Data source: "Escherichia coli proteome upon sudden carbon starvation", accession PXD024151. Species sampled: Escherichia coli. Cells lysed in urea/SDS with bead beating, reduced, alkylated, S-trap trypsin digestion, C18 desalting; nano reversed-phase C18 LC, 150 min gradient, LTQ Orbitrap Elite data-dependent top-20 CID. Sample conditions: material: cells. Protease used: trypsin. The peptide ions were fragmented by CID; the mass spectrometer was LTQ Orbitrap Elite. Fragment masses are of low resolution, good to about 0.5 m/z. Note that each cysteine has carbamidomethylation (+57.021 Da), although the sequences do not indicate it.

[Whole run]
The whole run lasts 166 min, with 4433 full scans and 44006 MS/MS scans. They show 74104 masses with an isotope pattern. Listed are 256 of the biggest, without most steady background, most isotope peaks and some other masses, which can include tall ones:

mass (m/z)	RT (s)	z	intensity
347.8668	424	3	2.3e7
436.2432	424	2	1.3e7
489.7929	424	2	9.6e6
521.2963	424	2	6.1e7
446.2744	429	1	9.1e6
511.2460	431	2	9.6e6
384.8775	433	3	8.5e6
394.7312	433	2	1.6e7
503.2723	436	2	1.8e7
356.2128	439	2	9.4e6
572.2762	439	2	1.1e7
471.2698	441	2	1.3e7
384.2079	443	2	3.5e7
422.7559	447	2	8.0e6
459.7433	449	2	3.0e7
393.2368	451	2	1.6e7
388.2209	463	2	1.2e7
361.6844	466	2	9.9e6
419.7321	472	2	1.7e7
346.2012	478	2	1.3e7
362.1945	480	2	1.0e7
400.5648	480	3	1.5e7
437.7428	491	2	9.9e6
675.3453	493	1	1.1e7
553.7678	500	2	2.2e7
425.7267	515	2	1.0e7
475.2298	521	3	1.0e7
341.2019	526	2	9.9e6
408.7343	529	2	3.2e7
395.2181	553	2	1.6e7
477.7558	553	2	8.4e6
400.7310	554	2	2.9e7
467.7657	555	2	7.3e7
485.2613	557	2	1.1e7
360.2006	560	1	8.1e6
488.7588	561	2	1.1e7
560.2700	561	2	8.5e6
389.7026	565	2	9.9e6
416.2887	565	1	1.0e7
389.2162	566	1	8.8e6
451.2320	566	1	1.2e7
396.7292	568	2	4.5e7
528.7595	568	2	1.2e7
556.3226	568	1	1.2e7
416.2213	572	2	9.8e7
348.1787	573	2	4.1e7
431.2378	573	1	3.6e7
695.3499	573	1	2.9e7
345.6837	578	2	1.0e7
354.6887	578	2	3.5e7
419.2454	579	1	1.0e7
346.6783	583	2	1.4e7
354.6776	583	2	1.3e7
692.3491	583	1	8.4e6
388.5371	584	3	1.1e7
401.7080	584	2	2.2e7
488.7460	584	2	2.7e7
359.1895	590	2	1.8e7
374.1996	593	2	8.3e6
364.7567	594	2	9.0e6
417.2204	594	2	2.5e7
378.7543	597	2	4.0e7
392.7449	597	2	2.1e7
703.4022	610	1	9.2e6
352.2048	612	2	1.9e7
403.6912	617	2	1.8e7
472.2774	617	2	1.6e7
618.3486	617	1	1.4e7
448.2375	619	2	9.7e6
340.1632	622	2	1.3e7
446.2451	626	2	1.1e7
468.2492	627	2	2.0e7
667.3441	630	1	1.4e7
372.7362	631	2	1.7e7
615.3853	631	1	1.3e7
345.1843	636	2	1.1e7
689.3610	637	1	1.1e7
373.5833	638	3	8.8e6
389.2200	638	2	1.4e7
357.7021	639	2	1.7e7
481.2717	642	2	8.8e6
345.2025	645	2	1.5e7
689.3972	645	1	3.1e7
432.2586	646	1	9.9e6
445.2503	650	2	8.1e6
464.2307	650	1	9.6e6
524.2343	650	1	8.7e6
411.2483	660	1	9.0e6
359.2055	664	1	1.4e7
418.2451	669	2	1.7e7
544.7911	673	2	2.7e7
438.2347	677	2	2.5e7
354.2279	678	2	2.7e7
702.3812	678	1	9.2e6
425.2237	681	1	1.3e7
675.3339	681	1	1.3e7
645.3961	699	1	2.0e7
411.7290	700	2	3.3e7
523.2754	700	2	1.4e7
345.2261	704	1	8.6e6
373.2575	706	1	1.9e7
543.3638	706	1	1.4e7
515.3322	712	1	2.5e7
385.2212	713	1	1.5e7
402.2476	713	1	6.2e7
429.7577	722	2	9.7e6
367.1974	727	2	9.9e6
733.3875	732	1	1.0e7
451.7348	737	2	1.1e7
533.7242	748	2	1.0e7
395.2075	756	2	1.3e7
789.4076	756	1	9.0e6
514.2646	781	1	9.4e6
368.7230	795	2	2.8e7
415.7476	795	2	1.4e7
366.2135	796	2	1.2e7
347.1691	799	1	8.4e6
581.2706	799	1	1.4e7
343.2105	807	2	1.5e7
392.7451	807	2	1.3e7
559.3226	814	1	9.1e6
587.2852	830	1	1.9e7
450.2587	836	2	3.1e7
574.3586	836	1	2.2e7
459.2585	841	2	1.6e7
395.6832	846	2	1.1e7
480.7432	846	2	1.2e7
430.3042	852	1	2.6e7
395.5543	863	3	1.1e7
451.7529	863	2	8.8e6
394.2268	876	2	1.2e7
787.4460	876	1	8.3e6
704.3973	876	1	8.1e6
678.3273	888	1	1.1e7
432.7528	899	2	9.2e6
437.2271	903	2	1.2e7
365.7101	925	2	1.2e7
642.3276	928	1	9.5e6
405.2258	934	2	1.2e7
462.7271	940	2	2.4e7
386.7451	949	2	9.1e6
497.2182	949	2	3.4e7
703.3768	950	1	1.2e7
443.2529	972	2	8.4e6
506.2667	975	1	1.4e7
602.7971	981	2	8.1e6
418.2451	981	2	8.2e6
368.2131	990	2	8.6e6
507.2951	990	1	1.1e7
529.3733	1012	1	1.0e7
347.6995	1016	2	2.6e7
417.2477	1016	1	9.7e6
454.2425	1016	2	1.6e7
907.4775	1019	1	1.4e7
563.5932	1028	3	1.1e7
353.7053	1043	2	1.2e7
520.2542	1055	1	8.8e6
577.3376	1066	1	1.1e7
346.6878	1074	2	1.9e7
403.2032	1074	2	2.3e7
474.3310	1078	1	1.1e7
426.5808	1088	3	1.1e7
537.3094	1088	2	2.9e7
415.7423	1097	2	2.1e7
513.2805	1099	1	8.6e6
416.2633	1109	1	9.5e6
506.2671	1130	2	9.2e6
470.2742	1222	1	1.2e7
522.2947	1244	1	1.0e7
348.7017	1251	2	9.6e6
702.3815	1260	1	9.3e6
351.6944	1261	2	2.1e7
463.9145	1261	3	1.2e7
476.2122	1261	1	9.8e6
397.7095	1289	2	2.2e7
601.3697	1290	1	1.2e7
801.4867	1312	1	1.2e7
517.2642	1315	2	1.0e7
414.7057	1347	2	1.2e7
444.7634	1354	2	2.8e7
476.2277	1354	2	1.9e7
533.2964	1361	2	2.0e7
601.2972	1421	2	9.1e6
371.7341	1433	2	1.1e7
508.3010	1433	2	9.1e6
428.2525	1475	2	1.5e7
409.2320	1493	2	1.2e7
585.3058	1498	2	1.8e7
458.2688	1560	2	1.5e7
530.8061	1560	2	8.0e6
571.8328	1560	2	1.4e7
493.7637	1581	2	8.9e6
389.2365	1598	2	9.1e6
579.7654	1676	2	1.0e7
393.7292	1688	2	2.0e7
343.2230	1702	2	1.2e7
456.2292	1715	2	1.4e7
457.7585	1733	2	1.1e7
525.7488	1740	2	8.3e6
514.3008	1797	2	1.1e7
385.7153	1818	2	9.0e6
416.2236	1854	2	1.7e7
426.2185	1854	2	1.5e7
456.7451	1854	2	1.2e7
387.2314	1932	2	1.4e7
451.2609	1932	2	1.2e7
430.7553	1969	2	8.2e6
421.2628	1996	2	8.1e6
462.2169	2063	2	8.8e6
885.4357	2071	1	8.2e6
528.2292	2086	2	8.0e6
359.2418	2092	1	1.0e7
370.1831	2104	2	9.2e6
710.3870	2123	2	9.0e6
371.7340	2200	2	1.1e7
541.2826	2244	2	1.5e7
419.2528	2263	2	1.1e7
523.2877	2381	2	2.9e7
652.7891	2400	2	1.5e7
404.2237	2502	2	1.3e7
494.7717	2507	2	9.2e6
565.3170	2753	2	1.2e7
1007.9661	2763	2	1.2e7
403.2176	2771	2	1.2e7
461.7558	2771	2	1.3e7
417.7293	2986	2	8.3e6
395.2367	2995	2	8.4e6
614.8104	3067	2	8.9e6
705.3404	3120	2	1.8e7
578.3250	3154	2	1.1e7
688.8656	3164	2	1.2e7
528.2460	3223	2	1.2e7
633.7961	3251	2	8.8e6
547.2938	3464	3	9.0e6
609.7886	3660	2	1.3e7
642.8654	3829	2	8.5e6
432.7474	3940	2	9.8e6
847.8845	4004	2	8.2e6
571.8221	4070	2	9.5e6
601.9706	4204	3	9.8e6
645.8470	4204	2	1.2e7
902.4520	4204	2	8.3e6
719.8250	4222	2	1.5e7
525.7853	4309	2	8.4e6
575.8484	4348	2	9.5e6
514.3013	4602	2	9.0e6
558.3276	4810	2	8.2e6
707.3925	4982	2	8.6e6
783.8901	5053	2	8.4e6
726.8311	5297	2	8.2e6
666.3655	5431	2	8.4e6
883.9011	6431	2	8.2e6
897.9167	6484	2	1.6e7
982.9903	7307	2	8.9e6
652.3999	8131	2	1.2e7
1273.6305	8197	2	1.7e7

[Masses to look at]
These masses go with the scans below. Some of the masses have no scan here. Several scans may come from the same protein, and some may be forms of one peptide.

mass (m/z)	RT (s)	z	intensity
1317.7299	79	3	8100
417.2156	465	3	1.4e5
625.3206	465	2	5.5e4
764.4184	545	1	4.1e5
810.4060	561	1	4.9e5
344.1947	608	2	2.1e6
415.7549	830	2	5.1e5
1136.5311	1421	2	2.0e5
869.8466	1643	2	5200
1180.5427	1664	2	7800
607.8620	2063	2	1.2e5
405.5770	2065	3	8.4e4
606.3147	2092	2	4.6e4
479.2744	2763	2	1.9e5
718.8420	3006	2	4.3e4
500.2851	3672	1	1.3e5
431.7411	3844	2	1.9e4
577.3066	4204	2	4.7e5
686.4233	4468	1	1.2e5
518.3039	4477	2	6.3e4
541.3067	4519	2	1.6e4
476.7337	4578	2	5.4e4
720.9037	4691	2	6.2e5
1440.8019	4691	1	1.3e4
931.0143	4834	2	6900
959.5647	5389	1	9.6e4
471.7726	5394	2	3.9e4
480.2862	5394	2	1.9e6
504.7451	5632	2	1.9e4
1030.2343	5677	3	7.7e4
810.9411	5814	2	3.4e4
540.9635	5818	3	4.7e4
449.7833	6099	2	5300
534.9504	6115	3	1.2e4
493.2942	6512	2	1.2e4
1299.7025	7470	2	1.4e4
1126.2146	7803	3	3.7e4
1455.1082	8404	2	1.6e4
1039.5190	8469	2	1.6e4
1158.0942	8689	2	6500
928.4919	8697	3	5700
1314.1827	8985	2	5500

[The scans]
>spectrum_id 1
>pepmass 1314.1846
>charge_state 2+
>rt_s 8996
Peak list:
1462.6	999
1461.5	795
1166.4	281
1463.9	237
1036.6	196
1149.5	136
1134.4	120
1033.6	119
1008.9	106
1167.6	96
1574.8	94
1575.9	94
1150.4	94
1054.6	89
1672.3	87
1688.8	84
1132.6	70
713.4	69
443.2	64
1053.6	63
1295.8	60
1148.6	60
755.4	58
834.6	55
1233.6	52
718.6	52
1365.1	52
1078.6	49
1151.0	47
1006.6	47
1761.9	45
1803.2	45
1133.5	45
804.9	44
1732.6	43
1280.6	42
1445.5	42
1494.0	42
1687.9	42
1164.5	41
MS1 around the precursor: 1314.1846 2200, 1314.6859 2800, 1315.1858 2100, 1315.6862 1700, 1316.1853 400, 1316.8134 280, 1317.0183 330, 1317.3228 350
What each peak is: 713.4 [b8], 1033.6 [y9], 1036.6 [b11-NH3], 1053.6 [b11], 1134.4 [y10], 1148.6 [b12-H2O], 1149.5 [b12-NH3], 1150.4 [b12-NH3 isotope], 1166.4 [b12], 1167.6 [b12 isotope], 1233.6 [y11], 1461.5 [y13], 1494.0 [b15], 1574.8 [y14], 1575.9 [y14 isotope], 1687.9 [y15]
Putative IDs:
  ANAATGNLNILLPMVTSLDEVDEAR (90%)
Source protein: Phosphoenolpyruvate-dependent phosphotransferase system (ptsP, P37177)

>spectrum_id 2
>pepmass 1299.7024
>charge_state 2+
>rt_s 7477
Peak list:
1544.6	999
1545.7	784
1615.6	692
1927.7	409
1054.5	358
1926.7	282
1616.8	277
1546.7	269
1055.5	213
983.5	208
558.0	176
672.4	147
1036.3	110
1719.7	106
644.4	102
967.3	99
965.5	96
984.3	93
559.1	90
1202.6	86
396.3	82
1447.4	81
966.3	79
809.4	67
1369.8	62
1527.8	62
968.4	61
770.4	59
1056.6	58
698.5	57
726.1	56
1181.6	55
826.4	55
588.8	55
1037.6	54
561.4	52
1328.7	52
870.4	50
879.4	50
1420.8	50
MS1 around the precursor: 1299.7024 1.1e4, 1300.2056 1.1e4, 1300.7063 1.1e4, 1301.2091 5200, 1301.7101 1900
What each peak is: 558.0 [y6], 644.4 [a6], 672.4 [b6], 870.4 [b8], 879.4 [y9], 965.5 [b9-H2O], 983.5 [b9], 984.3 [b9 isotope], 1036.3 [b10-H2O], 1037.6 [b10-NH3], 1054.5 [b10], 1055.5 [b10 isotope], 1447.4 [y15], 1527.8 [y16-NH3], 1544.6 [y16], 1545.7 [y16 isotope], 1615.6 [y17], 1719.7 [b17], 1926.7 [y20], 1927.7 [y20 isotope]
Putative IDs:
  LPVAQYPTIAPPAVTISASYPGADAK (90%)
Source protein: Multidrug efflux pump subunit AcrB (acrB, P31224)

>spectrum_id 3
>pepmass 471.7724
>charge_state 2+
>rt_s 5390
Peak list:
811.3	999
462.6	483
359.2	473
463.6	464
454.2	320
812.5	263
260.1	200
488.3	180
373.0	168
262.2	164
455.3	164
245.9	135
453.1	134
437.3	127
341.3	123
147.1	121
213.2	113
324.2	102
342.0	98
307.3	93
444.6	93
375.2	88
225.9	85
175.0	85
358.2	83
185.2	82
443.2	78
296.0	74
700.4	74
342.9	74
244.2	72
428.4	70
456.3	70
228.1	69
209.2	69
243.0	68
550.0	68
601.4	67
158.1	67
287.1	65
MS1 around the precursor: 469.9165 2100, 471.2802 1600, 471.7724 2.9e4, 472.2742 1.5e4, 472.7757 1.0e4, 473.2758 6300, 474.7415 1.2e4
What each peak is: 147.1 [y1], 225.9 [b2-NH3], 243.0 [b2], 244.2 [y2-H2O], 262.2 [y2], 324.2 [b3-H2O], 342.0 [b3 or y6-H2O++], 358.2 [y3-NH3], 375.2 [y3], 437.3 [b4-H2O], 462.6 [p-H2O++], 488.3 [y4], 601.4 [y5], 700.4 [y6], 811.3 [y7], 812.5 [y7 isotope]
Putative IDs:
  MQ(-nh3)VILLDK (70%)
Source protein: Large ribosomal subunit protein bL9 (rplI, P0A7R3), if the peptide is right

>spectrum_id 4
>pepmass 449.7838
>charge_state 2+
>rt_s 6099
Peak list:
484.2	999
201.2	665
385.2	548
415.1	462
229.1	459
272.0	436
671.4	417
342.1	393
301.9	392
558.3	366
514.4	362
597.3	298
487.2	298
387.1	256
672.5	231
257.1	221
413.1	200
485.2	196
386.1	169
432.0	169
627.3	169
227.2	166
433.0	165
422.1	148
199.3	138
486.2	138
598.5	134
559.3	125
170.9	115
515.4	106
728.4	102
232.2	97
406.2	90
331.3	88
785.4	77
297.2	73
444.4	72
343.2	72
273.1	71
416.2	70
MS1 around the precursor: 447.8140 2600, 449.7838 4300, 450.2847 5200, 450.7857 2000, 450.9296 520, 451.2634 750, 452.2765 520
What each peak is: 170.9 [b2], 272.0 [y2], 301.9 [b3], 385.2 [y3], 386.1 [y3 isotope], 387.1 [a4], 415.1 [b4], 416.2 [b4 isotope], 484.2 [y4], 485.2 [y4 isotope], 597.3 [y5], 598.5 [y5 isotope], 627.3 [b6], 728.4 [y6], 785.4 [y7]
Putative IDs:
  IGMLVLPR (99%)
Source protein: Probable lipid II flippase MurJ (murJ, P0AF17)

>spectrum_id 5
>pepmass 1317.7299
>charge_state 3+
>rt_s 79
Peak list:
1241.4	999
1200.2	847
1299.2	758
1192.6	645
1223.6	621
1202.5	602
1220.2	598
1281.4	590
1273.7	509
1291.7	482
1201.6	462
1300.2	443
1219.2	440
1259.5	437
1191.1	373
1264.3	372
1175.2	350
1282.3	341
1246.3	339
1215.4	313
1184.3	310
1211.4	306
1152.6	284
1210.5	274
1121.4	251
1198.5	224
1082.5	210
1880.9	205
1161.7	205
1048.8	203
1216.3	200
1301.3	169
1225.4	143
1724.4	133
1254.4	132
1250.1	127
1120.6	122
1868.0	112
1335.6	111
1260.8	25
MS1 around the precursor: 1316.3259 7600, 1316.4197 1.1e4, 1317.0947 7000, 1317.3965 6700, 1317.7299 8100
What each peak is: nothing assigned
Putative IDs: not identified

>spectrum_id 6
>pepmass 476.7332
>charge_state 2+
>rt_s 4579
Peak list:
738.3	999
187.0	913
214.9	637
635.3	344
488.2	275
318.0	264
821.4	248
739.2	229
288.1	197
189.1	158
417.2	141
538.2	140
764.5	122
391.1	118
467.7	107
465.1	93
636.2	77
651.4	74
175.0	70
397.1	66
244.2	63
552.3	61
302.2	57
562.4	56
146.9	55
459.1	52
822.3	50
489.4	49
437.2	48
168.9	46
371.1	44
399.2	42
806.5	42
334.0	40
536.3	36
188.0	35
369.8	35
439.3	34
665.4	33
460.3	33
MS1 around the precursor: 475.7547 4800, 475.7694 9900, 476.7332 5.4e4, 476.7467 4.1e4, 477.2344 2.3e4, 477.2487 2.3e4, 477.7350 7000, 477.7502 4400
What each peak is: 175.0 [y1], 189.1 [b2], 288.1 [y2], 318.0 [b3], 399.2 [y3-H2O], 417.2 [y3], 465.1 [b4], 467.7 [p-H2O++], 488.2 [y4], 489.4 [y4 isotope], 536.3 [b5], 635.3 [y5], 636.2 [y5 isotope], 764.5 [y6], 821.4 [y7], 822.3 [y7 isotope]
Putative IDs:
  MGEFAELR (99%)
Source protein: DNA mismatch repair protein MutS (mutS, P23909)

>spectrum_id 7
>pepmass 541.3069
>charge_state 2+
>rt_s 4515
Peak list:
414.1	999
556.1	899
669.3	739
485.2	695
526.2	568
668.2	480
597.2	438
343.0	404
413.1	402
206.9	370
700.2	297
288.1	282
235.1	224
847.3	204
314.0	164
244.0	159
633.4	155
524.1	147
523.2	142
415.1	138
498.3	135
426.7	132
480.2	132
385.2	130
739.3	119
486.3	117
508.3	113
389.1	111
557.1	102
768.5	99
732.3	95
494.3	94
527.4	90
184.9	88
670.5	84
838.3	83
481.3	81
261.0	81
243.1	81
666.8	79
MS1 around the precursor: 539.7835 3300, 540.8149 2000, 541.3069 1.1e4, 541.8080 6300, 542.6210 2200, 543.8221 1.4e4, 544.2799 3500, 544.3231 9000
What each peak is: 184.9 [b2], 243.1 [y5++], 314.0 [b3], 343.0 [y3], 385.2 [a4 or y8++], 413.1 [b4], 414.1 [y4], 415.1 [y4 isotope], 485.2 [y5], 486.3 [y5 isotope], 508.3 [b5-H2O], 526.2 [b5], 527.4 [b5 isotope], 556.1 [y6], 557.1 [y6 isotope], 597.2 [b6], 668.2 [b7], 669.3 [y7], 670.5 [y7 isotope], 739.3 [b8]
Putative IDs:
  LAEVLAAAN(-nh3)AR (70%)
Source protein: Large ribosomal subunit protein bL9 (rplI, P0A7R3), if the peptide is right

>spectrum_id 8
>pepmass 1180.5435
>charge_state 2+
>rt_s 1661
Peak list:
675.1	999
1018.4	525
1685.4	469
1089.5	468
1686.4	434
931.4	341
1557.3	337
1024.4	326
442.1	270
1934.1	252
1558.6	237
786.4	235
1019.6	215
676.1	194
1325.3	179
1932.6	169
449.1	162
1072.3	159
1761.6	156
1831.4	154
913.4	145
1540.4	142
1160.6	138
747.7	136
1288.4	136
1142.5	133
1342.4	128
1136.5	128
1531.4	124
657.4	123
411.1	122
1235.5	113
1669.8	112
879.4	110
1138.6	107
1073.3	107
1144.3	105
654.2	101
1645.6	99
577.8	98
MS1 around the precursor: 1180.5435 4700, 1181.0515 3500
What each peak is: 411.1 [b4-NH3], 449.1 [y4], 577.8 [y5], 675.1 [y6], 676.1 [y6 isotope], 913.4 [y9-H2O], 931.4 [y9], 1018.4 [y10], 1019.6 [y10 isotope], 1072.3 [b10], 1073.3 [b10 isotope], 1089.5 [y11], 1160.6 [y12], 1288.4 [y13], 1325.3 [b13-NH3], 1342.4 [b13], 1540.4 [b16-NH3], 1557.3 [b16], 1645.6 [y16], 1685.4 [b17], 1686.4 [b17 isotope], 1831.4 [y18], 1932.6 [y19]
Putative IDs:
  AQEVTADN(deam)NQQAASGAQPEQSKS (35%)
  AQEVTADNN(deam)QQAASGAQPEQSKS (35%)
  AQEVTADNNQ(deam)QAASGAQPEQSKS (25%)
The site of the modification is ambiguous.
Source protein: Multidrug efflux pump subunit AcrA (acrA, P0AE07)

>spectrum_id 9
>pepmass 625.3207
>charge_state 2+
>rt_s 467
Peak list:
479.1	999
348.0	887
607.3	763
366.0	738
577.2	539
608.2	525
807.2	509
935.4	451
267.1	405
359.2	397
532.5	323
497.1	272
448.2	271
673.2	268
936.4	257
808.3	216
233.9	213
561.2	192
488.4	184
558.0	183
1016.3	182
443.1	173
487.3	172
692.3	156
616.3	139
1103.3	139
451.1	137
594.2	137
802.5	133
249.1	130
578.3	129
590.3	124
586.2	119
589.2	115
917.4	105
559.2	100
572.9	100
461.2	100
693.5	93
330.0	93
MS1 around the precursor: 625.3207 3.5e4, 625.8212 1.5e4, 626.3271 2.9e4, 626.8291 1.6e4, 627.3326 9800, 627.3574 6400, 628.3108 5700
What each peak is: 233.9 [y2], 330.0 [y3-NH3], 443.1 [b4], 448.2 [y4], 532.5 [y9++], 558.0 [b5], 577.2 [y5], 578.3 [y5 isotope], 616.3 [p-H2O++], 673.2 [b6], 692.3 [y6], 807.2 [y7], 808.3 [y7 isotope], 917.4 [y8-H2O], 935.4 [y8], 936.4 [y8 isotope], 1016.3 [b9], 1103.3 [b10]
Putative IDs:
  GEKKDDETLSK (99%)
Source protein: Phosphoglycerate kinase (pgk, P0A799)

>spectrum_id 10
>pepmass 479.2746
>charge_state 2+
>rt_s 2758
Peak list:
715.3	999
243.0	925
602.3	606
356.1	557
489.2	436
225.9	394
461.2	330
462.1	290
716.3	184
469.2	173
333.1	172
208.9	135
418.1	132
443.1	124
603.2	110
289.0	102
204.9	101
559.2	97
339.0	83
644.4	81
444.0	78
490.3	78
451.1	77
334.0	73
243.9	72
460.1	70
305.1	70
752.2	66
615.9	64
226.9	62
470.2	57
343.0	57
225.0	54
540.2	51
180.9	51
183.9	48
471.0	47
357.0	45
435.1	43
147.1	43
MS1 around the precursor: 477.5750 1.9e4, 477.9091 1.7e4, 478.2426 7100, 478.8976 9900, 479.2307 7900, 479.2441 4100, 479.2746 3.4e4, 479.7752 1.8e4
What each peak is: 147.1 [y1], 225.0 [b2-H2O], 225.9 [b2-NH3], 243.0 [b2], 289.0 [y3], 339.0 [b3-NH3], 356.1 [b3], 357.0 [b3 isotope], 418.1 [y4], 451.1 [b4-H2O], 469.2 [b4], 489.2 [y5], 490.3 [y5 isotope], 540.2 [b5], 602.3 [y6], 603.2 [y6 isotope], 715.3 [y7], 716.3 [y7 isotope]
Putative IDs:
  NQLLAEAAK (99%)
Source protein: Multidrug efflux pump subunit AcrB (acrB, P31224)

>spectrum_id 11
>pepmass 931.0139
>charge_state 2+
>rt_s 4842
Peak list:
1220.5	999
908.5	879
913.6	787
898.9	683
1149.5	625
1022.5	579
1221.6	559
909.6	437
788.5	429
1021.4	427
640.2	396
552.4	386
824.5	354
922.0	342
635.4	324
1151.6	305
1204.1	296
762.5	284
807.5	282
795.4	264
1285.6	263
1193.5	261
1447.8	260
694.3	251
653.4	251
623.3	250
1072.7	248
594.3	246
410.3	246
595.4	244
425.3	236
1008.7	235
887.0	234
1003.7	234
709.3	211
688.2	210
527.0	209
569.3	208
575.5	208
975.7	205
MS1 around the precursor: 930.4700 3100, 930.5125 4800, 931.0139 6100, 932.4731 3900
What each peak is: 527.0 [b6], 575.5 [y9++], 594.3 [y4], 623.3 [b7-NH3], 640.2 [b7], 694.3 [b8-NH3], 795.4 [y14++], 807.5 [y6], 908.5 [y7], 909.6 [y7 isotope], 1021.4 [y8], 1149.5 [y9], 1220.5 [y10], 1221.6 [y10 isotope], 1447.8 [y12]
Putative IDs:
  AQAAANIAQLTVNRYQK via the M+1 peak (99%)
Source protein: Multidrug efflux pump subunit AcrA (acrA, P0AE07)

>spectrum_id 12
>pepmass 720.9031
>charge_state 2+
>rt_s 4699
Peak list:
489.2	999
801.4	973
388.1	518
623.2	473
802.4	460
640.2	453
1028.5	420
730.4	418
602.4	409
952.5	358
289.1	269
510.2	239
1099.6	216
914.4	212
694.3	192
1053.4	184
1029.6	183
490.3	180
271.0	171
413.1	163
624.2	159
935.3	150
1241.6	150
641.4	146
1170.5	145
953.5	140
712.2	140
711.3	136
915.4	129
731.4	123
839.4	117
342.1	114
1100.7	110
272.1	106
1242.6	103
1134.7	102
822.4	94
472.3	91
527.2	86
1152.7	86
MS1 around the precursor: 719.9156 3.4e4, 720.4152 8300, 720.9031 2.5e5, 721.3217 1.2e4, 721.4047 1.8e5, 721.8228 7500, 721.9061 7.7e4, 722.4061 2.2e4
What each peak is: 271.0 [b3], 289.1 [y2], 342.1 [b4], 388.1 [y3], 413.1 [b5], 472.3 [y4-NH3], 489.2 [y4], 490.3 [y4 isotope], 510.2 [b6-NH3], 527.2 [b6], 602.4 [y5], 623.2 [b7-NH3], 624.2 [b7-NH3 isotope], 640.2 [b7], 641.4 [b7 isotope], 694.3 [b8-NH3], 711.3 [b8], 730.4 [y6], 731.4 [y6 isotope], 801.4 [y7], 802.4 [y7 isotope], 822.4 [b9-NH3], 839.4 [b9], 914.4 [y8], 915.4 [y8 isotope], 935.3 [b10-NH3], 952.5 [b10], 953.5 [b10 isotope], 1028.5 [y9], 1029.6 [y9 isotope], 1053.4 [b11], 1099.6 [y10], 1100.7 [y10 isotope], 1152.7 [b12 or y11-H2O], 1170.5 [y11], 1241.6 [y12], 1242.6 [y12 isotope]
Putative IDs:
  AQAAANIAQLTVNR (99%)
Source protein: Multidrug efflux pump subunit AcrA (acrA, P0AE07)

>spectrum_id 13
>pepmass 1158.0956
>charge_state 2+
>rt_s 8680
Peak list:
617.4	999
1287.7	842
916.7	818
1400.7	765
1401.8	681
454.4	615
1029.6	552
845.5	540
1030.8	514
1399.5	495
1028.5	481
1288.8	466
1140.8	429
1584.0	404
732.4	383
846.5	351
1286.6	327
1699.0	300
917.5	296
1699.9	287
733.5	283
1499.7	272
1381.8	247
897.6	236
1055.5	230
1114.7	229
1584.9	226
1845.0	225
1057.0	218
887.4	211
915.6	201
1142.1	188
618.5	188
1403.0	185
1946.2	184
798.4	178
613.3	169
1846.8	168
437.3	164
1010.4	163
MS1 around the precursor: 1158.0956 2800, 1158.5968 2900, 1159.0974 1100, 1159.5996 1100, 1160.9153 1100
What each peak is: 437.3 [y4-NH3], 454.4 [y4], 617.4 [y5], 618.5 [y5 isotope], 732.4 [y6], 798.4 [b9-H2O], 845.5 [y7], 846.5 [y7 isotope], 887.4 [a10], 897.6 [b10-H2O], 915.6 [b10], 916.7 [y8], 917.5 [y8 isotope], 1010.4 [b11-H2O], 1028.5 [b11], 1029.6 [y9], 1286.6 [b13], 1287.7 [y11], 1288.8 [y11 isotope], 1381.8 [b14-H2O], 1399.5 [b14], 1400.7 [y12], 1401.8 [y12 isotope], 1499.7 [y13], 1584.0 [b16], 1584.9 [b16 isotope], 1699.0 [b17], 1699.9 [b17 isotope], 1845.0 [y16], 1946.2 [y17]
Putative IDs:
  GGAPSTSEEVLEELALDYPLPK (99%)
Source protein: DNA polymerase I (polA, P00582)

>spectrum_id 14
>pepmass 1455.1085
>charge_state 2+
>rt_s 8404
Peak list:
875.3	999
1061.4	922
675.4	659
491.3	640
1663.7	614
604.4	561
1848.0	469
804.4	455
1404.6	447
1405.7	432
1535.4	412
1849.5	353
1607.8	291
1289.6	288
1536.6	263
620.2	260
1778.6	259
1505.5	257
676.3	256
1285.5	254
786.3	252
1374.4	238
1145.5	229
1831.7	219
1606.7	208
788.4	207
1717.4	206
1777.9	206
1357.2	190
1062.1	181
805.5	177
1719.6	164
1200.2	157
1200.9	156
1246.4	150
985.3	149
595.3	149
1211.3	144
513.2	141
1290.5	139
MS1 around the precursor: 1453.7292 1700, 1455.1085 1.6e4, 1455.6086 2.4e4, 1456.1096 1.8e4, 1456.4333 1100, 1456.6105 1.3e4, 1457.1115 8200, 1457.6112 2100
What each peak is: 491.3 [y4], 604.4 [y5], 620.2 [b5], 675.4 [y6], 676.3 [y6 isotope], 786.3 [y7-H2O], 788.4 [b7], 804.4 [y7], 805.5 [y7 isotope], 875.3 [y8 or a8], 1061.4 [y9], 1145.5 [y21++], 1246.4 [b11], 1285.5 [b12-H2O], 1289.6 [y11], 1290.5 [y11 isotope], 1374.4 [b13], 1404.6 [y12], 1405.7 [y12 isotope], 1505.5 [b14], 1606.7 [y14], 1663.7 [y15], 1717.4 [b16-H2O], 1777.9 [y16]
Putative IDs:
  (ac)-SDM(ox)NNPADDNNGAMDDLWAEALSEQK (99%)
Source protein: Flagellar motor switch protein FliN (fliN, P15070)

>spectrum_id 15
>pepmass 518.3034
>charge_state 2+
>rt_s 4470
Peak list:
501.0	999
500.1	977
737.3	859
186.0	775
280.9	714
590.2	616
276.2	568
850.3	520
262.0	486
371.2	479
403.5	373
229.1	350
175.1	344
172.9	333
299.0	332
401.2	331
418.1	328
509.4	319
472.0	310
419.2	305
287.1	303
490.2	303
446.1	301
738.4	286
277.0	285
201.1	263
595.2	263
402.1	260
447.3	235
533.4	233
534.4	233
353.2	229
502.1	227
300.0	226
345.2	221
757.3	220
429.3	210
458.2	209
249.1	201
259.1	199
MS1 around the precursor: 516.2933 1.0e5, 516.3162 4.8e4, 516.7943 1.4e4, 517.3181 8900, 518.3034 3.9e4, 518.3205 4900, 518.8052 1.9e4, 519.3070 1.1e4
What each peak is: 175.1 [y1], 186.0 [b2], 259.1 [y2-NH3], 276.2 [y2], 299.0 [b3], 418.1 [a4], 446.1 [y4 or b4], 490.2 [y9++], 509.4 [p-H2O++], 590.2 [y6], 737.3 [y7], 738.4 [y7 isotope], 850.3 [y8]
Putative IDs:
  GKLFGSIGTR (99%)
Source protein: Large ribosomal subunit protein bL9 (rplI, P0A7R3)

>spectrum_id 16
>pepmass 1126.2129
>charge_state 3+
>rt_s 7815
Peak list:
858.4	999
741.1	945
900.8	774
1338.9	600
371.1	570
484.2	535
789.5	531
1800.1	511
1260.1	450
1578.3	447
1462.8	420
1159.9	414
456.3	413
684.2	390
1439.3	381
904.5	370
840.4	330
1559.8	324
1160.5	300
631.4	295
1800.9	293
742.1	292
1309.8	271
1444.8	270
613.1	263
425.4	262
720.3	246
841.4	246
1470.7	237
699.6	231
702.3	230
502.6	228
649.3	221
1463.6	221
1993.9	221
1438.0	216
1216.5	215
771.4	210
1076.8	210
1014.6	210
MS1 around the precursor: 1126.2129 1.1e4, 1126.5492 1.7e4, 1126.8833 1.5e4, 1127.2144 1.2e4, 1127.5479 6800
What each peak is: 371.1 [b4-H2O], 484.2 [b5-H2O], 631.4 [y6], 684.2 [b7-H2O or y13++], 702.3 [b7], 789.5 [y8], 840.4 [b9-H2O or y23+++], 858.4 [b9], 900.8 [y17++], 904.5 [y9], 1014.6 [y19++], 1159.9 [y21++], 1216.5 [y22++], 1260.1 [y23++], 1309.8 [y24++], 1438.0 [b27++], 1444.8 [b14-H2O], 1462.8 [b14], 1463.6 [b14 isotope], 1559.8 [b15-H2O]
Putative IDs:
  EGSDIEAGVSLYQIDPATYQATYDSAKGDLAK (90%)
Source protein: Multidrug efflux pump subunit AcrA (acrA, P0AE07)

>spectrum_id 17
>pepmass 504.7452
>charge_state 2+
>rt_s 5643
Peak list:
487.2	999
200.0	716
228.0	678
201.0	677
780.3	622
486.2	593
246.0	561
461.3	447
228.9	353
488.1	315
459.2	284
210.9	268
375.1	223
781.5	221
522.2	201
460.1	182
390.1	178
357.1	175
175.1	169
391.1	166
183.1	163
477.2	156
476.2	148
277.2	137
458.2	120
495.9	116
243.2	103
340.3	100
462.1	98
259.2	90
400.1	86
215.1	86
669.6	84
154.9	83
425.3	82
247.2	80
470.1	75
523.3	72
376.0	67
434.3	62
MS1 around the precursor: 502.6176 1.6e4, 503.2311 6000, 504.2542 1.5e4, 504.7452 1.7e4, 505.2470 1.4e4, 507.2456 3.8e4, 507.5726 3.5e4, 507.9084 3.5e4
What each peak is: 175.1 [y1], 183.1 [a2], 210.9 [b2], 246.0 [y2], 375.1 [y3], 376.0 [y3 isotope], 459.2 [a4], 470.1 [b4-NH3], 487.2 [b4], 488.1 [b4 isotope], 495.9 [p-H2O++], 522.2 [y4], 523.3 [y4 isotope]
Putative IDs:
  N(-nh3)IEFFEAR (55%)
Source protein: Large ribosomal subunit protein bL9 (rplI, P0A7R3), if the peptide is right

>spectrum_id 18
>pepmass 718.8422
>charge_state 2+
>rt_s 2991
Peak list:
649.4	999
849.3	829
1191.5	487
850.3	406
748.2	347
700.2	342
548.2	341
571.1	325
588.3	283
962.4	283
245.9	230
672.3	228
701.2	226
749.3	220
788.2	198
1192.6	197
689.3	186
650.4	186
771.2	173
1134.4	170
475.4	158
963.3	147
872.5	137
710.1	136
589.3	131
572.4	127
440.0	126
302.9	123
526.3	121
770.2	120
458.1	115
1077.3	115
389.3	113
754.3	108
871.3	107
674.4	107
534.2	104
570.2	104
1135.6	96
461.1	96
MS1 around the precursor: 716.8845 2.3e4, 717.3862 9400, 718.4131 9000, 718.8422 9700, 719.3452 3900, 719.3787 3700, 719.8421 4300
What each peak is: 245.9 [b2], 302.9 [b3], 458.1 [b5-NH3], 461.1 [y4], 548.2 [y5], 570.2 [b6-H2O], 571.1 [b6-NH3], 588.3 [b6], 589.3 [b6 isotope], 649.4 [y6], 650.4 [y6 isotope], 672.3 [b7-NH3], 689.3 [b7], 748.2 [y7], 749.3 [y7 isotope], 770.2 [b8-H2O], 771.2 [b8-NH3], 788.2 [b8], 849.3 [y8], 850.3 [y8 isotope], 871.3 [b9-H2O], 962.4 [y9], 963.3 [y9 isotope], 1077.3 [y10], 1134.4 [y11], 1135.6 [y11 isotope], 1191.5 [y12], 1192.6 [y12 isotope]
Putative IDs:
  NMGGDITVTSEQGK (99%)
Source protein: Aerobic respiration control sensor protein ArcB (arcB, P58363)

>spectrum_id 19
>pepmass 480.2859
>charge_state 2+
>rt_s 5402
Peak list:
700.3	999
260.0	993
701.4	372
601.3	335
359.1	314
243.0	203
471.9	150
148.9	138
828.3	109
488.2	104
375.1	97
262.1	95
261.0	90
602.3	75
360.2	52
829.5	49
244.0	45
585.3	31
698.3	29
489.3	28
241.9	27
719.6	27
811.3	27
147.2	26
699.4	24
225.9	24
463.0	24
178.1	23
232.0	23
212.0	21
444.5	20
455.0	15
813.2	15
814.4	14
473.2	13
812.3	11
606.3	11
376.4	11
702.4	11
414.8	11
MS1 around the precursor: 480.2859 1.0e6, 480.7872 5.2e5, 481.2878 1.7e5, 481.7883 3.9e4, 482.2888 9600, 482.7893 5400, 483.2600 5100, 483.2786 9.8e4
What each peak is: 147.2 [y1], 232.0 [a2], 241.9 [b2-H2O], 243.0 [b2-NH3], 260.0 [b2], 262.1 [y2], 359.1 [b3], 360.2 [b3 isotope], 375.1 [y3], 488.2 [y4], 489.3 [y4 isotope], 585.3 [b5], 601.3 [y5], 602.3 [y5 isotope], 698.3 [b6], 700.3 [y6], 701.4 [y6 isotope], 828.3 [y7], 829.5 [y7 isotope]
Putative IDs:
  MQVILLDK (99%)
Source protein: Large ribosomal subunit protein bL9 (rplI, P0A7R3)

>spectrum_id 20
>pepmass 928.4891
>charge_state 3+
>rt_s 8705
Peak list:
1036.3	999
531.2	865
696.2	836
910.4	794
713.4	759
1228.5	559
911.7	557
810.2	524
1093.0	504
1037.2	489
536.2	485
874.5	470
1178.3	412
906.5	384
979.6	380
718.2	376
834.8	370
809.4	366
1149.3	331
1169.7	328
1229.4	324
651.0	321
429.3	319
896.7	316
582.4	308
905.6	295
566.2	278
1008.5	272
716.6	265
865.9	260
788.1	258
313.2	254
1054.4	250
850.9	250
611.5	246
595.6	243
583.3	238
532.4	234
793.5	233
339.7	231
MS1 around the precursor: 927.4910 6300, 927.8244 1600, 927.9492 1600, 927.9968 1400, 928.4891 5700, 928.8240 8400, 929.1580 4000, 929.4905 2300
What each peak is: 313.2 [y2-H2O], 429.3 [b5], 531.2 [y4], 532.4 [y4 isotope], 595.6 [y10++], 713.4 [b8], 809.4 [y14++], 865.9 [y15++], 874.5 [y7], 1036.3 [y18++], 1093.0 [y19++], 1178.3 [y21++], 1228.5 [y22++]
Putative IDs:
  ANAATGNLNILLPMVTSLDEVDEARR (90%)
Source protein: Phosphoenolpyruvate-dependent phosphotransferase system (ptsP, P37177)

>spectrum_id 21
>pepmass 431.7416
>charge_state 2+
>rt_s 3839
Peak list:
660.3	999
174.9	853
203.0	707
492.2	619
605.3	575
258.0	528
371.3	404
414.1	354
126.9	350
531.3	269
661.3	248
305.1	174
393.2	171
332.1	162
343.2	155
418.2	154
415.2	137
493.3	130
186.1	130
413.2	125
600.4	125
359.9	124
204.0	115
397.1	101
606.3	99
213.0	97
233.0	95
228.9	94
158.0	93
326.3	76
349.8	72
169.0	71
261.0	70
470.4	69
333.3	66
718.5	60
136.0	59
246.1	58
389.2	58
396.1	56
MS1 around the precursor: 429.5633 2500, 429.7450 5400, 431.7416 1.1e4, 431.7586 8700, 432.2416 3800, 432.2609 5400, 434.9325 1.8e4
What each peak is: 174.9 [a2], 186.1 [y2-H2O], 203.0 [b2], 204.0 [y2], 305.1 [y3], 332.1 [b3], 396.1 [y7++], 418.2 [y4], 531.3 [y5], 660.3 [y6], 661.3 [y6 isotope]
Putative IDs:
  AMELLTGK (99%)
Source protein: Aerobic respiration control sensor protein ArcB (arcB, P58363)

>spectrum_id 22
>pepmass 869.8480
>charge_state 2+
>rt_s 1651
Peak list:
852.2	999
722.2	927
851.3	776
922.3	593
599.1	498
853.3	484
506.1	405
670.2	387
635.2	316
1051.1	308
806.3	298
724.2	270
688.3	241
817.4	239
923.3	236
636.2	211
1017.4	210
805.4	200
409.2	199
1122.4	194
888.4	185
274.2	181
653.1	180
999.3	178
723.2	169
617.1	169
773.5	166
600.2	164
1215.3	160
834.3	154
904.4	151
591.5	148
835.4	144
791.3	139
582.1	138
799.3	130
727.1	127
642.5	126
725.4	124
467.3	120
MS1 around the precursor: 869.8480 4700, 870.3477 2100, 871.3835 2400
What each peak is: 506.1 [y4], 599.1 [b5-H2O], 617.1 [b5], 635.2 [y5], 670.2 [b6-H2O], 688.3 [b6], 722.2 [y6], 723.2 [y6 isotope], 799.3 [b7-H2O], 805.4 [y14++], 817.4 [b7], 834.3 [y7-NH3], 851.3 [y7], 888.4 [b8], 904.4 [y8-H2O], 922.3 [y8], 923.3 [y8 isotope], 999.3 [b9-H2O], 1017.4 [b9], 1051.1 [y9], 1122.4 [y10], 1215.3 [b11-H2O]
Putative IDs:
  EEENDAEAESEKTEE (99%)
Source protein: Sec-independent protein translocase protein TatC (tatC, P69424)

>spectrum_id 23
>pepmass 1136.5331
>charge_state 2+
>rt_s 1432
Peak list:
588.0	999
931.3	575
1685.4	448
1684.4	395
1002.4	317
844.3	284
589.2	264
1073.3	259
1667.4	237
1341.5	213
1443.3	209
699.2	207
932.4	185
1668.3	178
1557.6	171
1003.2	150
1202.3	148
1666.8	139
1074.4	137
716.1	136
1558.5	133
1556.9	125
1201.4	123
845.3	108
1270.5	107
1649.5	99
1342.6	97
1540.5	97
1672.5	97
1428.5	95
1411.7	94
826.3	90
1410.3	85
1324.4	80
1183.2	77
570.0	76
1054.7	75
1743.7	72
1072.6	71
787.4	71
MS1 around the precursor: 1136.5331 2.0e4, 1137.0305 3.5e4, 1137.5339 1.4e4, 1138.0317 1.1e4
What each peak is: 570.0 [y5-H2O], 588.0 [y5], 589.2 [y5 isotope], 699.2 [y6-NH3], 716.1 [y6], 787.4 [y7], 826.3 [y8-H2O], 844.3 [y8], 845.3 [y8 isotope], 931.3 [y9], 932.4 [y9 isotope], 1002.4 [y10], 1073.3 [y11], 1074.4 [y11 isotope], 1183.2 [y12-H2O], 1201.4 [y12], 1270.5 [b12], 1324.4 [b13-NH3], 1341.5 [b13], 1342.6 [b13 isotope], 1428.5 [b14], 1443.3 [y14], 1540.5 [y15-NH3], 1557.6 [y15], 1558.5 [y15 isotope], 1666.8 [b17-H2O], 1672.5 [y16], 1684.4 [b17], 1743.7 [y17]
Putative IDs:
  AQEVTADNNQQAASGAQPEQSK (99%)
Source protein: Multidrug efflux pump subunit AcrA (acrA, P0AE07)

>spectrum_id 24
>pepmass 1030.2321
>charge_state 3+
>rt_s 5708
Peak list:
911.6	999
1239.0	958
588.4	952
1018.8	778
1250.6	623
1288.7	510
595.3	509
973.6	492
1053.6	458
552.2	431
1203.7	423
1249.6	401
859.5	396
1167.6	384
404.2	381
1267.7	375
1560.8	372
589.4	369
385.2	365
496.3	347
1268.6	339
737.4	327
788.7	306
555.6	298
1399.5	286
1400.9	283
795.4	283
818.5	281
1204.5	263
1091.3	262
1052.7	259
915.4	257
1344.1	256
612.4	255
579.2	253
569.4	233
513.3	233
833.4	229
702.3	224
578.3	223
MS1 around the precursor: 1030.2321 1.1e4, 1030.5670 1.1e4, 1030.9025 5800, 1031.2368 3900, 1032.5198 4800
What each peak is: 385.2 [b4], 404.2 [y3], 496.3 [b5-NH3], 513.3 [b5], 555.6 [b12++], 588.4 [y5], 589.4 [y5 isotope], 595.3 [b6-NH3], 612.4 [b6], 737.4 [b8-NH3], 788.7 [y7], 859.5 [y8], 911.6 [y17++], 973.6 [y9], 1052.7 [b11], 1203.7 [y24++], 1267.7 [b14], 1268.6 [b14 isotope], 1288.7 [y26++], 1400.9 [y13], 1560.8 [b17]
Putative IDs:
  AQNAQVAAGQLGGTPPVKGQQ(deam)LNASIIAQTR (40%)
  AQNAQVAAGQLGGTPPVKGQ(deam)QLNASIIAQTR (35%)
  AQNAQVAAGQLGGTPPVKGQQLNASIIAQTR via the M+1 peak (15%)
Source protein: Multidrug efflux pump subunit AcrB (acrB, P31224)

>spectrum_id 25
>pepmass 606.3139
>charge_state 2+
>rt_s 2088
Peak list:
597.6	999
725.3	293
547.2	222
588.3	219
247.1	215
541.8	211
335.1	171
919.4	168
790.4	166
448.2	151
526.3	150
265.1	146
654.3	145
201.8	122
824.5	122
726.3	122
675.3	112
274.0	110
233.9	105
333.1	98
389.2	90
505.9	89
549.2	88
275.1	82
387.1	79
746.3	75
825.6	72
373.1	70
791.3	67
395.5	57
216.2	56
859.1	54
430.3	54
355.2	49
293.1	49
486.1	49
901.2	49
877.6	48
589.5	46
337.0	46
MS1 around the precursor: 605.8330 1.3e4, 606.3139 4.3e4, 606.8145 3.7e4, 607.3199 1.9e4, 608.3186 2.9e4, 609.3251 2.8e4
What each peak is: 233.9 [y2], 265.1 [a2], 293.1 [b2], 333.1 [b5++], 335.1 [y3], 448.2 [y4], 541.8 [y9++], 547.2 [y5], 597.6 [p-H2O++], 675.3 [y6], 746.3 [b6-H2O], 790.4 [y7], 791.3 [y7 isotope], 919.4 [y8]
Putative IDs:
  EYEDKVLTSK (99%)
Source protein: DNA mismatch repair protein MutS (mutS, P23909)

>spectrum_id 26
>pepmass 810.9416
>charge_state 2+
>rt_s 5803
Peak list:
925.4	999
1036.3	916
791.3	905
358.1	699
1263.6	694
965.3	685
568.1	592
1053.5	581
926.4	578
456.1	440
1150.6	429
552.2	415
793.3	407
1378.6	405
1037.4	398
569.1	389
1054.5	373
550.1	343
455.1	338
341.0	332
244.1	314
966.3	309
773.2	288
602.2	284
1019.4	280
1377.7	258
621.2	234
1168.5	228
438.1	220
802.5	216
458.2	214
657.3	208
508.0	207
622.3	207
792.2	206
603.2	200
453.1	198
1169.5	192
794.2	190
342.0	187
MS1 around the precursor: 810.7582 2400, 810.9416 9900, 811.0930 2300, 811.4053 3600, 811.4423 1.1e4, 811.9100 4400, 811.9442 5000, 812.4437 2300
What each peak is: 244.1 [y2], 341.0 [y3-NH3], 358.1 [y3], 453.1 [b4], 550.1 [b5-H2O], 568.1 [b5], 602.2 [y5], 925.4 [y8], 926.4 [y8 isotope], 1019.4 [b9], 1053.5 [y9], 1054.5 [y9 isotope], 1168.5 [y10], 1169.5 [y10 isotope], 1263.6 [b11], 1377.7 [b12]
Putative IDs:
  STYTDKLPLMINPK (99%)
Source protein: DNA polymerase I (polA, P00582)

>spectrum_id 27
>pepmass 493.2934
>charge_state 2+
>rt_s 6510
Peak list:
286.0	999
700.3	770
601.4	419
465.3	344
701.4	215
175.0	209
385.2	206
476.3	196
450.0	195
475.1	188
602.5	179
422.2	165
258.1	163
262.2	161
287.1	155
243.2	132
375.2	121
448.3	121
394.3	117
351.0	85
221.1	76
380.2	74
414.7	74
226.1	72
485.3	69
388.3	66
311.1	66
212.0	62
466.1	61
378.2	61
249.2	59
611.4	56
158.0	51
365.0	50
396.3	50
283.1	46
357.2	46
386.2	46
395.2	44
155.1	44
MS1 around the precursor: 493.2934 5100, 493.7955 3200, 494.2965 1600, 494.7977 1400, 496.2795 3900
Against scan 19, this peptide measures about 26.01 Da heavier. The peaks in common include scan 19's y2, y3, y5 and y6. Moved by the same mass: scan 19's b2 to 286.0, b3 to 385.2, b5 to 611.4.
What each peak is: 158.0 [b1], 258.1 [a2], 262.2 [y2], 286.0 [b2], 351.0 [y6++], 375.2 [y3], 385.2 [b3], 386.2 [b3 isotope], 414.7 [y7++], 601.4 [y5], 602.5 [y5 isotope], 611.4 [b5], 700.3 [y6], 701.4 [y6 isotope]
Putative IDs:
  (+26)-MQVILLDK (85%)
Source protein: Large ribosomal subunit protein bL9 (rplI, P0A7R3)

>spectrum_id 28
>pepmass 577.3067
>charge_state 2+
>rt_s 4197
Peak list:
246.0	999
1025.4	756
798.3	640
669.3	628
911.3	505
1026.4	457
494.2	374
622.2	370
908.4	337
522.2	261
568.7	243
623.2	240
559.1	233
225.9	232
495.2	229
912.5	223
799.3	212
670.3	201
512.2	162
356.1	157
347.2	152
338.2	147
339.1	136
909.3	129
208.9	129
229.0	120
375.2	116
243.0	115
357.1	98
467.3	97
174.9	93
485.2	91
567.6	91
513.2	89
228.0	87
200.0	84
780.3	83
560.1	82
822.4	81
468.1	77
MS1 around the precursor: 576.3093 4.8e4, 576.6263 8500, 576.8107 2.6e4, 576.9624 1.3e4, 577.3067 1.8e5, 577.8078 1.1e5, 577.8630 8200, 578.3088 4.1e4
What each peak is: 174.9 [y1], 225.9 [b2-NH3], 228.0 [y2-H2O], 229.0 [y2-NH3], 243.0 [b2], 246.0 [y2], 338.2 [b3-H2O], 356.1 [b3], 375.2 [y3], 467.3 [b4-H2O], 485.2 [b4], 522.2 [y4], 669.3 [y5], 670.3 [y5 isotope], 780.3 [y6-H2O], 798.3 [y6], 799.3 [y6 isotope], 908.4 [b7], 909.3 [b7 isotope], 911.3 [y7], 1025.4 [y8], 1026.4 [y8 isotope]
Putative IDs:
  KNIEFFEAR (99%)
Source protein: Large ribosomal subunit protein bL9 (rplI, P0A7R3)

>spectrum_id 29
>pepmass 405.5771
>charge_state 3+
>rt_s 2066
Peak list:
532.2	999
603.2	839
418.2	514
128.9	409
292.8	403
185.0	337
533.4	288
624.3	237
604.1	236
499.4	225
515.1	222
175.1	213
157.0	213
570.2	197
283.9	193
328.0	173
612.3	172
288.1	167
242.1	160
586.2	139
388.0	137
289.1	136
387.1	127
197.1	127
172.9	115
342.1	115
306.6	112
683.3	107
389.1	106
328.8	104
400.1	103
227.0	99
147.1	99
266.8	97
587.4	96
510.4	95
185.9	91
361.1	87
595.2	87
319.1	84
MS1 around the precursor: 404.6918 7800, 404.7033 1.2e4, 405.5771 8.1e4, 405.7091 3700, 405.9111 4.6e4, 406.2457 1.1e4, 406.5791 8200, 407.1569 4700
What each peak is: 147.1 [y1], 242.1 [b2], 266.8 [y5++], 306.6 [b5++], 342.1 [b6++ or a3], 361.1 [y3], 418.2 [y4], 532.2 [y5], 603.2 [y6], 604.1 [y6 isotope], 612.3 [b5], 683.3 [b6]
Putative IDs:
  LKQELANGTLK (99%)
Source protein: Multidrug efflux pump subunit AcrA (acrA, P0AE07)

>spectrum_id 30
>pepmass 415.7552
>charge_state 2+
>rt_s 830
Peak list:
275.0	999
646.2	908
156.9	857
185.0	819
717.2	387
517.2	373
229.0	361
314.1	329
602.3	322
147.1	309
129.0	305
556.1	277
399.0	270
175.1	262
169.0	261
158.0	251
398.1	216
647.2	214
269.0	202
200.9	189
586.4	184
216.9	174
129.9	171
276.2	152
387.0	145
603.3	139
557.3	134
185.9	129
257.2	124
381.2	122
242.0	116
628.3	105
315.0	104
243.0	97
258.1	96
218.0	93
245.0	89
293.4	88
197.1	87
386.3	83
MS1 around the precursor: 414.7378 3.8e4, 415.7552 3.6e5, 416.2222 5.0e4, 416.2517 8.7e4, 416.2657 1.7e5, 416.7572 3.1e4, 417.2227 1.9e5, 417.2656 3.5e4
What each peak is: 129.0 [y1-H2O], 147.1 [y1], 156.9 [a2], 185.0 [b2], 275.0 [y2], 314.1 [b3], 517.2 [y4], 556.1 [b5], 628.3 [y5-H2O], 646.2 [y5], 647.2 [y5 isotope], 717.2 [y6]
Putative IDs:
  LAELEKK (99%)
Source protein: DNA polymerase I (polA, P00582) (or a close relative)

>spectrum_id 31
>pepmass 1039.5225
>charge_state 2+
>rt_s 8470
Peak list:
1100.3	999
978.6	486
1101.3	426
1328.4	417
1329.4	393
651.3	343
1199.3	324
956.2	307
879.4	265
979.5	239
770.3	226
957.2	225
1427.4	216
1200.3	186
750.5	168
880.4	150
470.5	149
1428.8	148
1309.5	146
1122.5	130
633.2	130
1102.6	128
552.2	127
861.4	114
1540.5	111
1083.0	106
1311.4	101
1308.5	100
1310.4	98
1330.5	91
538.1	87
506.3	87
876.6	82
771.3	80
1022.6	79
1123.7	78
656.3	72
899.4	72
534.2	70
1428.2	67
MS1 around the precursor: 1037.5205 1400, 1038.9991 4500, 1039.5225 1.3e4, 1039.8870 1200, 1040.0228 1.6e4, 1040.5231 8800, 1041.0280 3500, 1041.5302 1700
What each peak is: 538.1 [b5], 633.2 [b6-H2O], 651.3 [b6], 656.3 [y5], 750.5 [b7], 770.3 [y6], 771.3 [y6 isotope], 861.4 [b8-H2O], 879.4 [b8], 880.4 [b8 isotope], 899.4 [y7], 956.2 [y8], 957.2 [y8 isotope], 978.6 [b9], 979.5 [b9 isotope], 1100.3 [y10], 1101.3 [y10 isotope], 1122.5 [b11], 1123.7 [b11 isotope], 1199.3 [y11], 1200.3 [y11 isotope], 1308.5 [b13], 1311.4 [y12-NH3], 1328.4 [y12], 1329.4 [y12 isotope], 1427.4 [y13], 1540.5 [y14]
Putative IDs:
  LDVPLLVEVGSGENWDQAH (99%)
Source protein: DNA polymerase I (polA, P00582)

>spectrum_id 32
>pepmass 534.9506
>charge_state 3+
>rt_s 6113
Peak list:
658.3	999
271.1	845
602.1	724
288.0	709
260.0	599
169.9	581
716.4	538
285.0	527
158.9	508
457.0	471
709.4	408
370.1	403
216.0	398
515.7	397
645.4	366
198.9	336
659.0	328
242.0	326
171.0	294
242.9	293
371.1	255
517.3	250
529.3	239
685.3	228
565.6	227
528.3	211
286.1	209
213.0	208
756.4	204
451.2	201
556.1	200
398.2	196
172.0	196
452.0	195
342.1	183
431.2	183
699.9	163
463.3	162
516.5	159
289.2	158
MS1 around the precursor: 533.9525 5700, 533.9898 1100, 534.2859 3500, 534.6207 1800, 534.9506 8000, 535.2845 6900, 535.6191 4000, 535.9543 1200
What each peak is: 158.9 [imm(W)], 260.0 [a2], 288.0 [b2], 451.2 [y8++], 515.7 [y9++], 529.3 [p-H2O+++], 565.6 [y10++], 645.4 [y5], 658.3 [y12++], 699.9 [y13-H2O++], 756.4 [y6-NH3]
Putative IDs:
  WTADVEAGKWLQAK (90%)
Source protein: DNA polymerase I (polA, P00582)

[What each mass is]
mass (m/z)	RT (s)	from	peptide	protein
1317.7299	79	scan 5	not assigned	-
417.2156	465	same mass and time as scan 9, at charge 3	GEKKDDETLSK	pgk
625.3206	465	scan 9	GEKKDDETLSK	pgk
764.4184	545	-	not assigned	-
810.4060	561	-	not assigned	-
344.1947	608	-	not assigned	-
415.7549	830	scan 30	LAELEKK	polA (or a close relative)
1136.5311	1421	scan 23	AQEVTADNNQQAASGAQPEQSK	acrA
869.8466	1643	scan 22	EEENDAEAESEKTEE	tatC
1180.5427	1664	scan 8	AQEVTADN(deam)NQQAASGAQPEQSKS (site uncertain)	acrA
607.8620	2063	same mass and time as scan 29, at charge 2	LKQELANGTLK	acrA
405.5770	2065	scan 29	LKQELANGTLK	acrA
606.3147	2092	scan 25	EYEDKVLTSK	mutS
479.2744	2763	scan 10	NQLLAEAAK	acrB
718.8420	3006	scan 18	NMGGDITVTSEQGK	arcB
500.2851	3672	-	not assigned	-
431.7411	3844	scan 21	AMELLTGK	arcB
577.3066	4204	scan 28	KNIEFFEAR	rplI
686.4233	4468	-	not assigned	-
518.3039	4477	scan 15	GKLFGSIGTR	rplI
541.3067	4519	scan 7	LAEVLAAAN(-nh3)AR (uncertain)	rplI, if the peptide is right
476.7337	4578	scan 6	MGEFAELR	mutS
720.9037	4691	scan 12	AQAAANIAQLTVNR	acrA
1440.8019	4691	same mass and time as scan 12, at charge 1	AQAAANIAQLTVNR	acrA
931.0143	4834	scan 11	AQAAANIAQLTVNRYQK via the M+1 peak	acrA
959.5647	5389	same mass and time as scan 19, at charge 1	MQVILLDK	rplI
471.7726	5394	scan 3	MQ(-nh3)VILLDK (uncertain)	rplI, if the peptide is right
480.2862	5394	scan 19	MQVILLDK	rplI
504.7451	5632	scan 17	N(-nh3)IEFFEAR (uncertain)	rplI, if the peptide is right
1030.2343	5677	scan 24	AQNAQVAAGQLGGTPPVKGQQ(deam)LNASIIAQTR (modification uncertain)	acrB
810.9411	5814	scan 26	STYTDKLPLMINPK	polA
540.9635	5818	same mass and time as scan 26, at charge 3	STYTDKLPLMINPK	polA
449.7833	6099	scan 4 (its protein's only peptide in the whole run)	IGMLVLPR	murJ (rests on one peptide)
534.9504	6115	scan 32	WTADVEAGKWLQAK	polA
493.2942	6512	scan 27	(+26)-MQVILLDK	rplI
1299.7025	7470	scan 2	LPVAQYPTIAPPAVTISASYPGADAK	acrB
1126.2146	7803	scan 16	EGSDIEAGVSLYQIDPATYQATYDSAKGDLAK	acrA
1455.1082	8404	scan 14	(ac)-SDM(ox)NNPADDNNGAMDDLWAEALSEQK	fliN
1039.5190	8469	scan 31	LDVPLLVEVGSGENWDQAH	polA
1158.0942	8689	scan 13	GGAPSTSEEVLEELALDYPLPK	polA
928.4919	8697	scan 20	ANAATGNLNILLPMVTSLDEVDEARR	ptsP
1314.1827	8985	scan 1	ANAATGNLNILLPMVTSLDEVDEAR	ptsP

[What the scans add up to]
- Scans 1 and 20: 2 peptides of Phosphoenolpyruvate-dependent phosphotransferase system (ptsP, P37177). These scans cover residues 545-570 of its 748 residues.
- Scans 2, 10 and 24: 3 peptides of Multidrug efflux pump subunit AcrB (acrB, P31224). These scans cover residues 30-55, 209-239 and 700-708 of its 1049 residues.
- Scans 6 and 25: 2 peptides of DNA mismatch repair protein MutS (mutS, P23909). These scans cover residues 397-404 and 508-517 of its 853 residues.
- Scans 8, 11, 12, 16, 23 and 29: 6 peptides of Multidrug efflux pump subunit AcrA (acrA, P0AE07). These scans cover residues 83-131, 226-236 and 375-397 of its 397 residues.
- Scans 13, 26, 30, 31 and 32: 5 peptides of DNA polymerase I (polA, P00582). These scans cover residues 287-300, 563-569, 604-625, 638-651 and 910-928 of its 928 residues. 1 of the peptides could also come from a close relative.
- Scans 15, 19, 27 and 28: 3 peptides of Large ribosomal subunit protein bL9 (rplI, P0A7R3). These scans cover residues 1-8, 42-50 and 88-97 of its 149 residues. Scans 3, 7 and 17 may belong here too.
- Scans 18 and 21: 2 peptides of Aerobic respiration control sensor protein ArcB (arcB, P58363). These scans cover residues 183-190 and 482-495 of its 778 residues.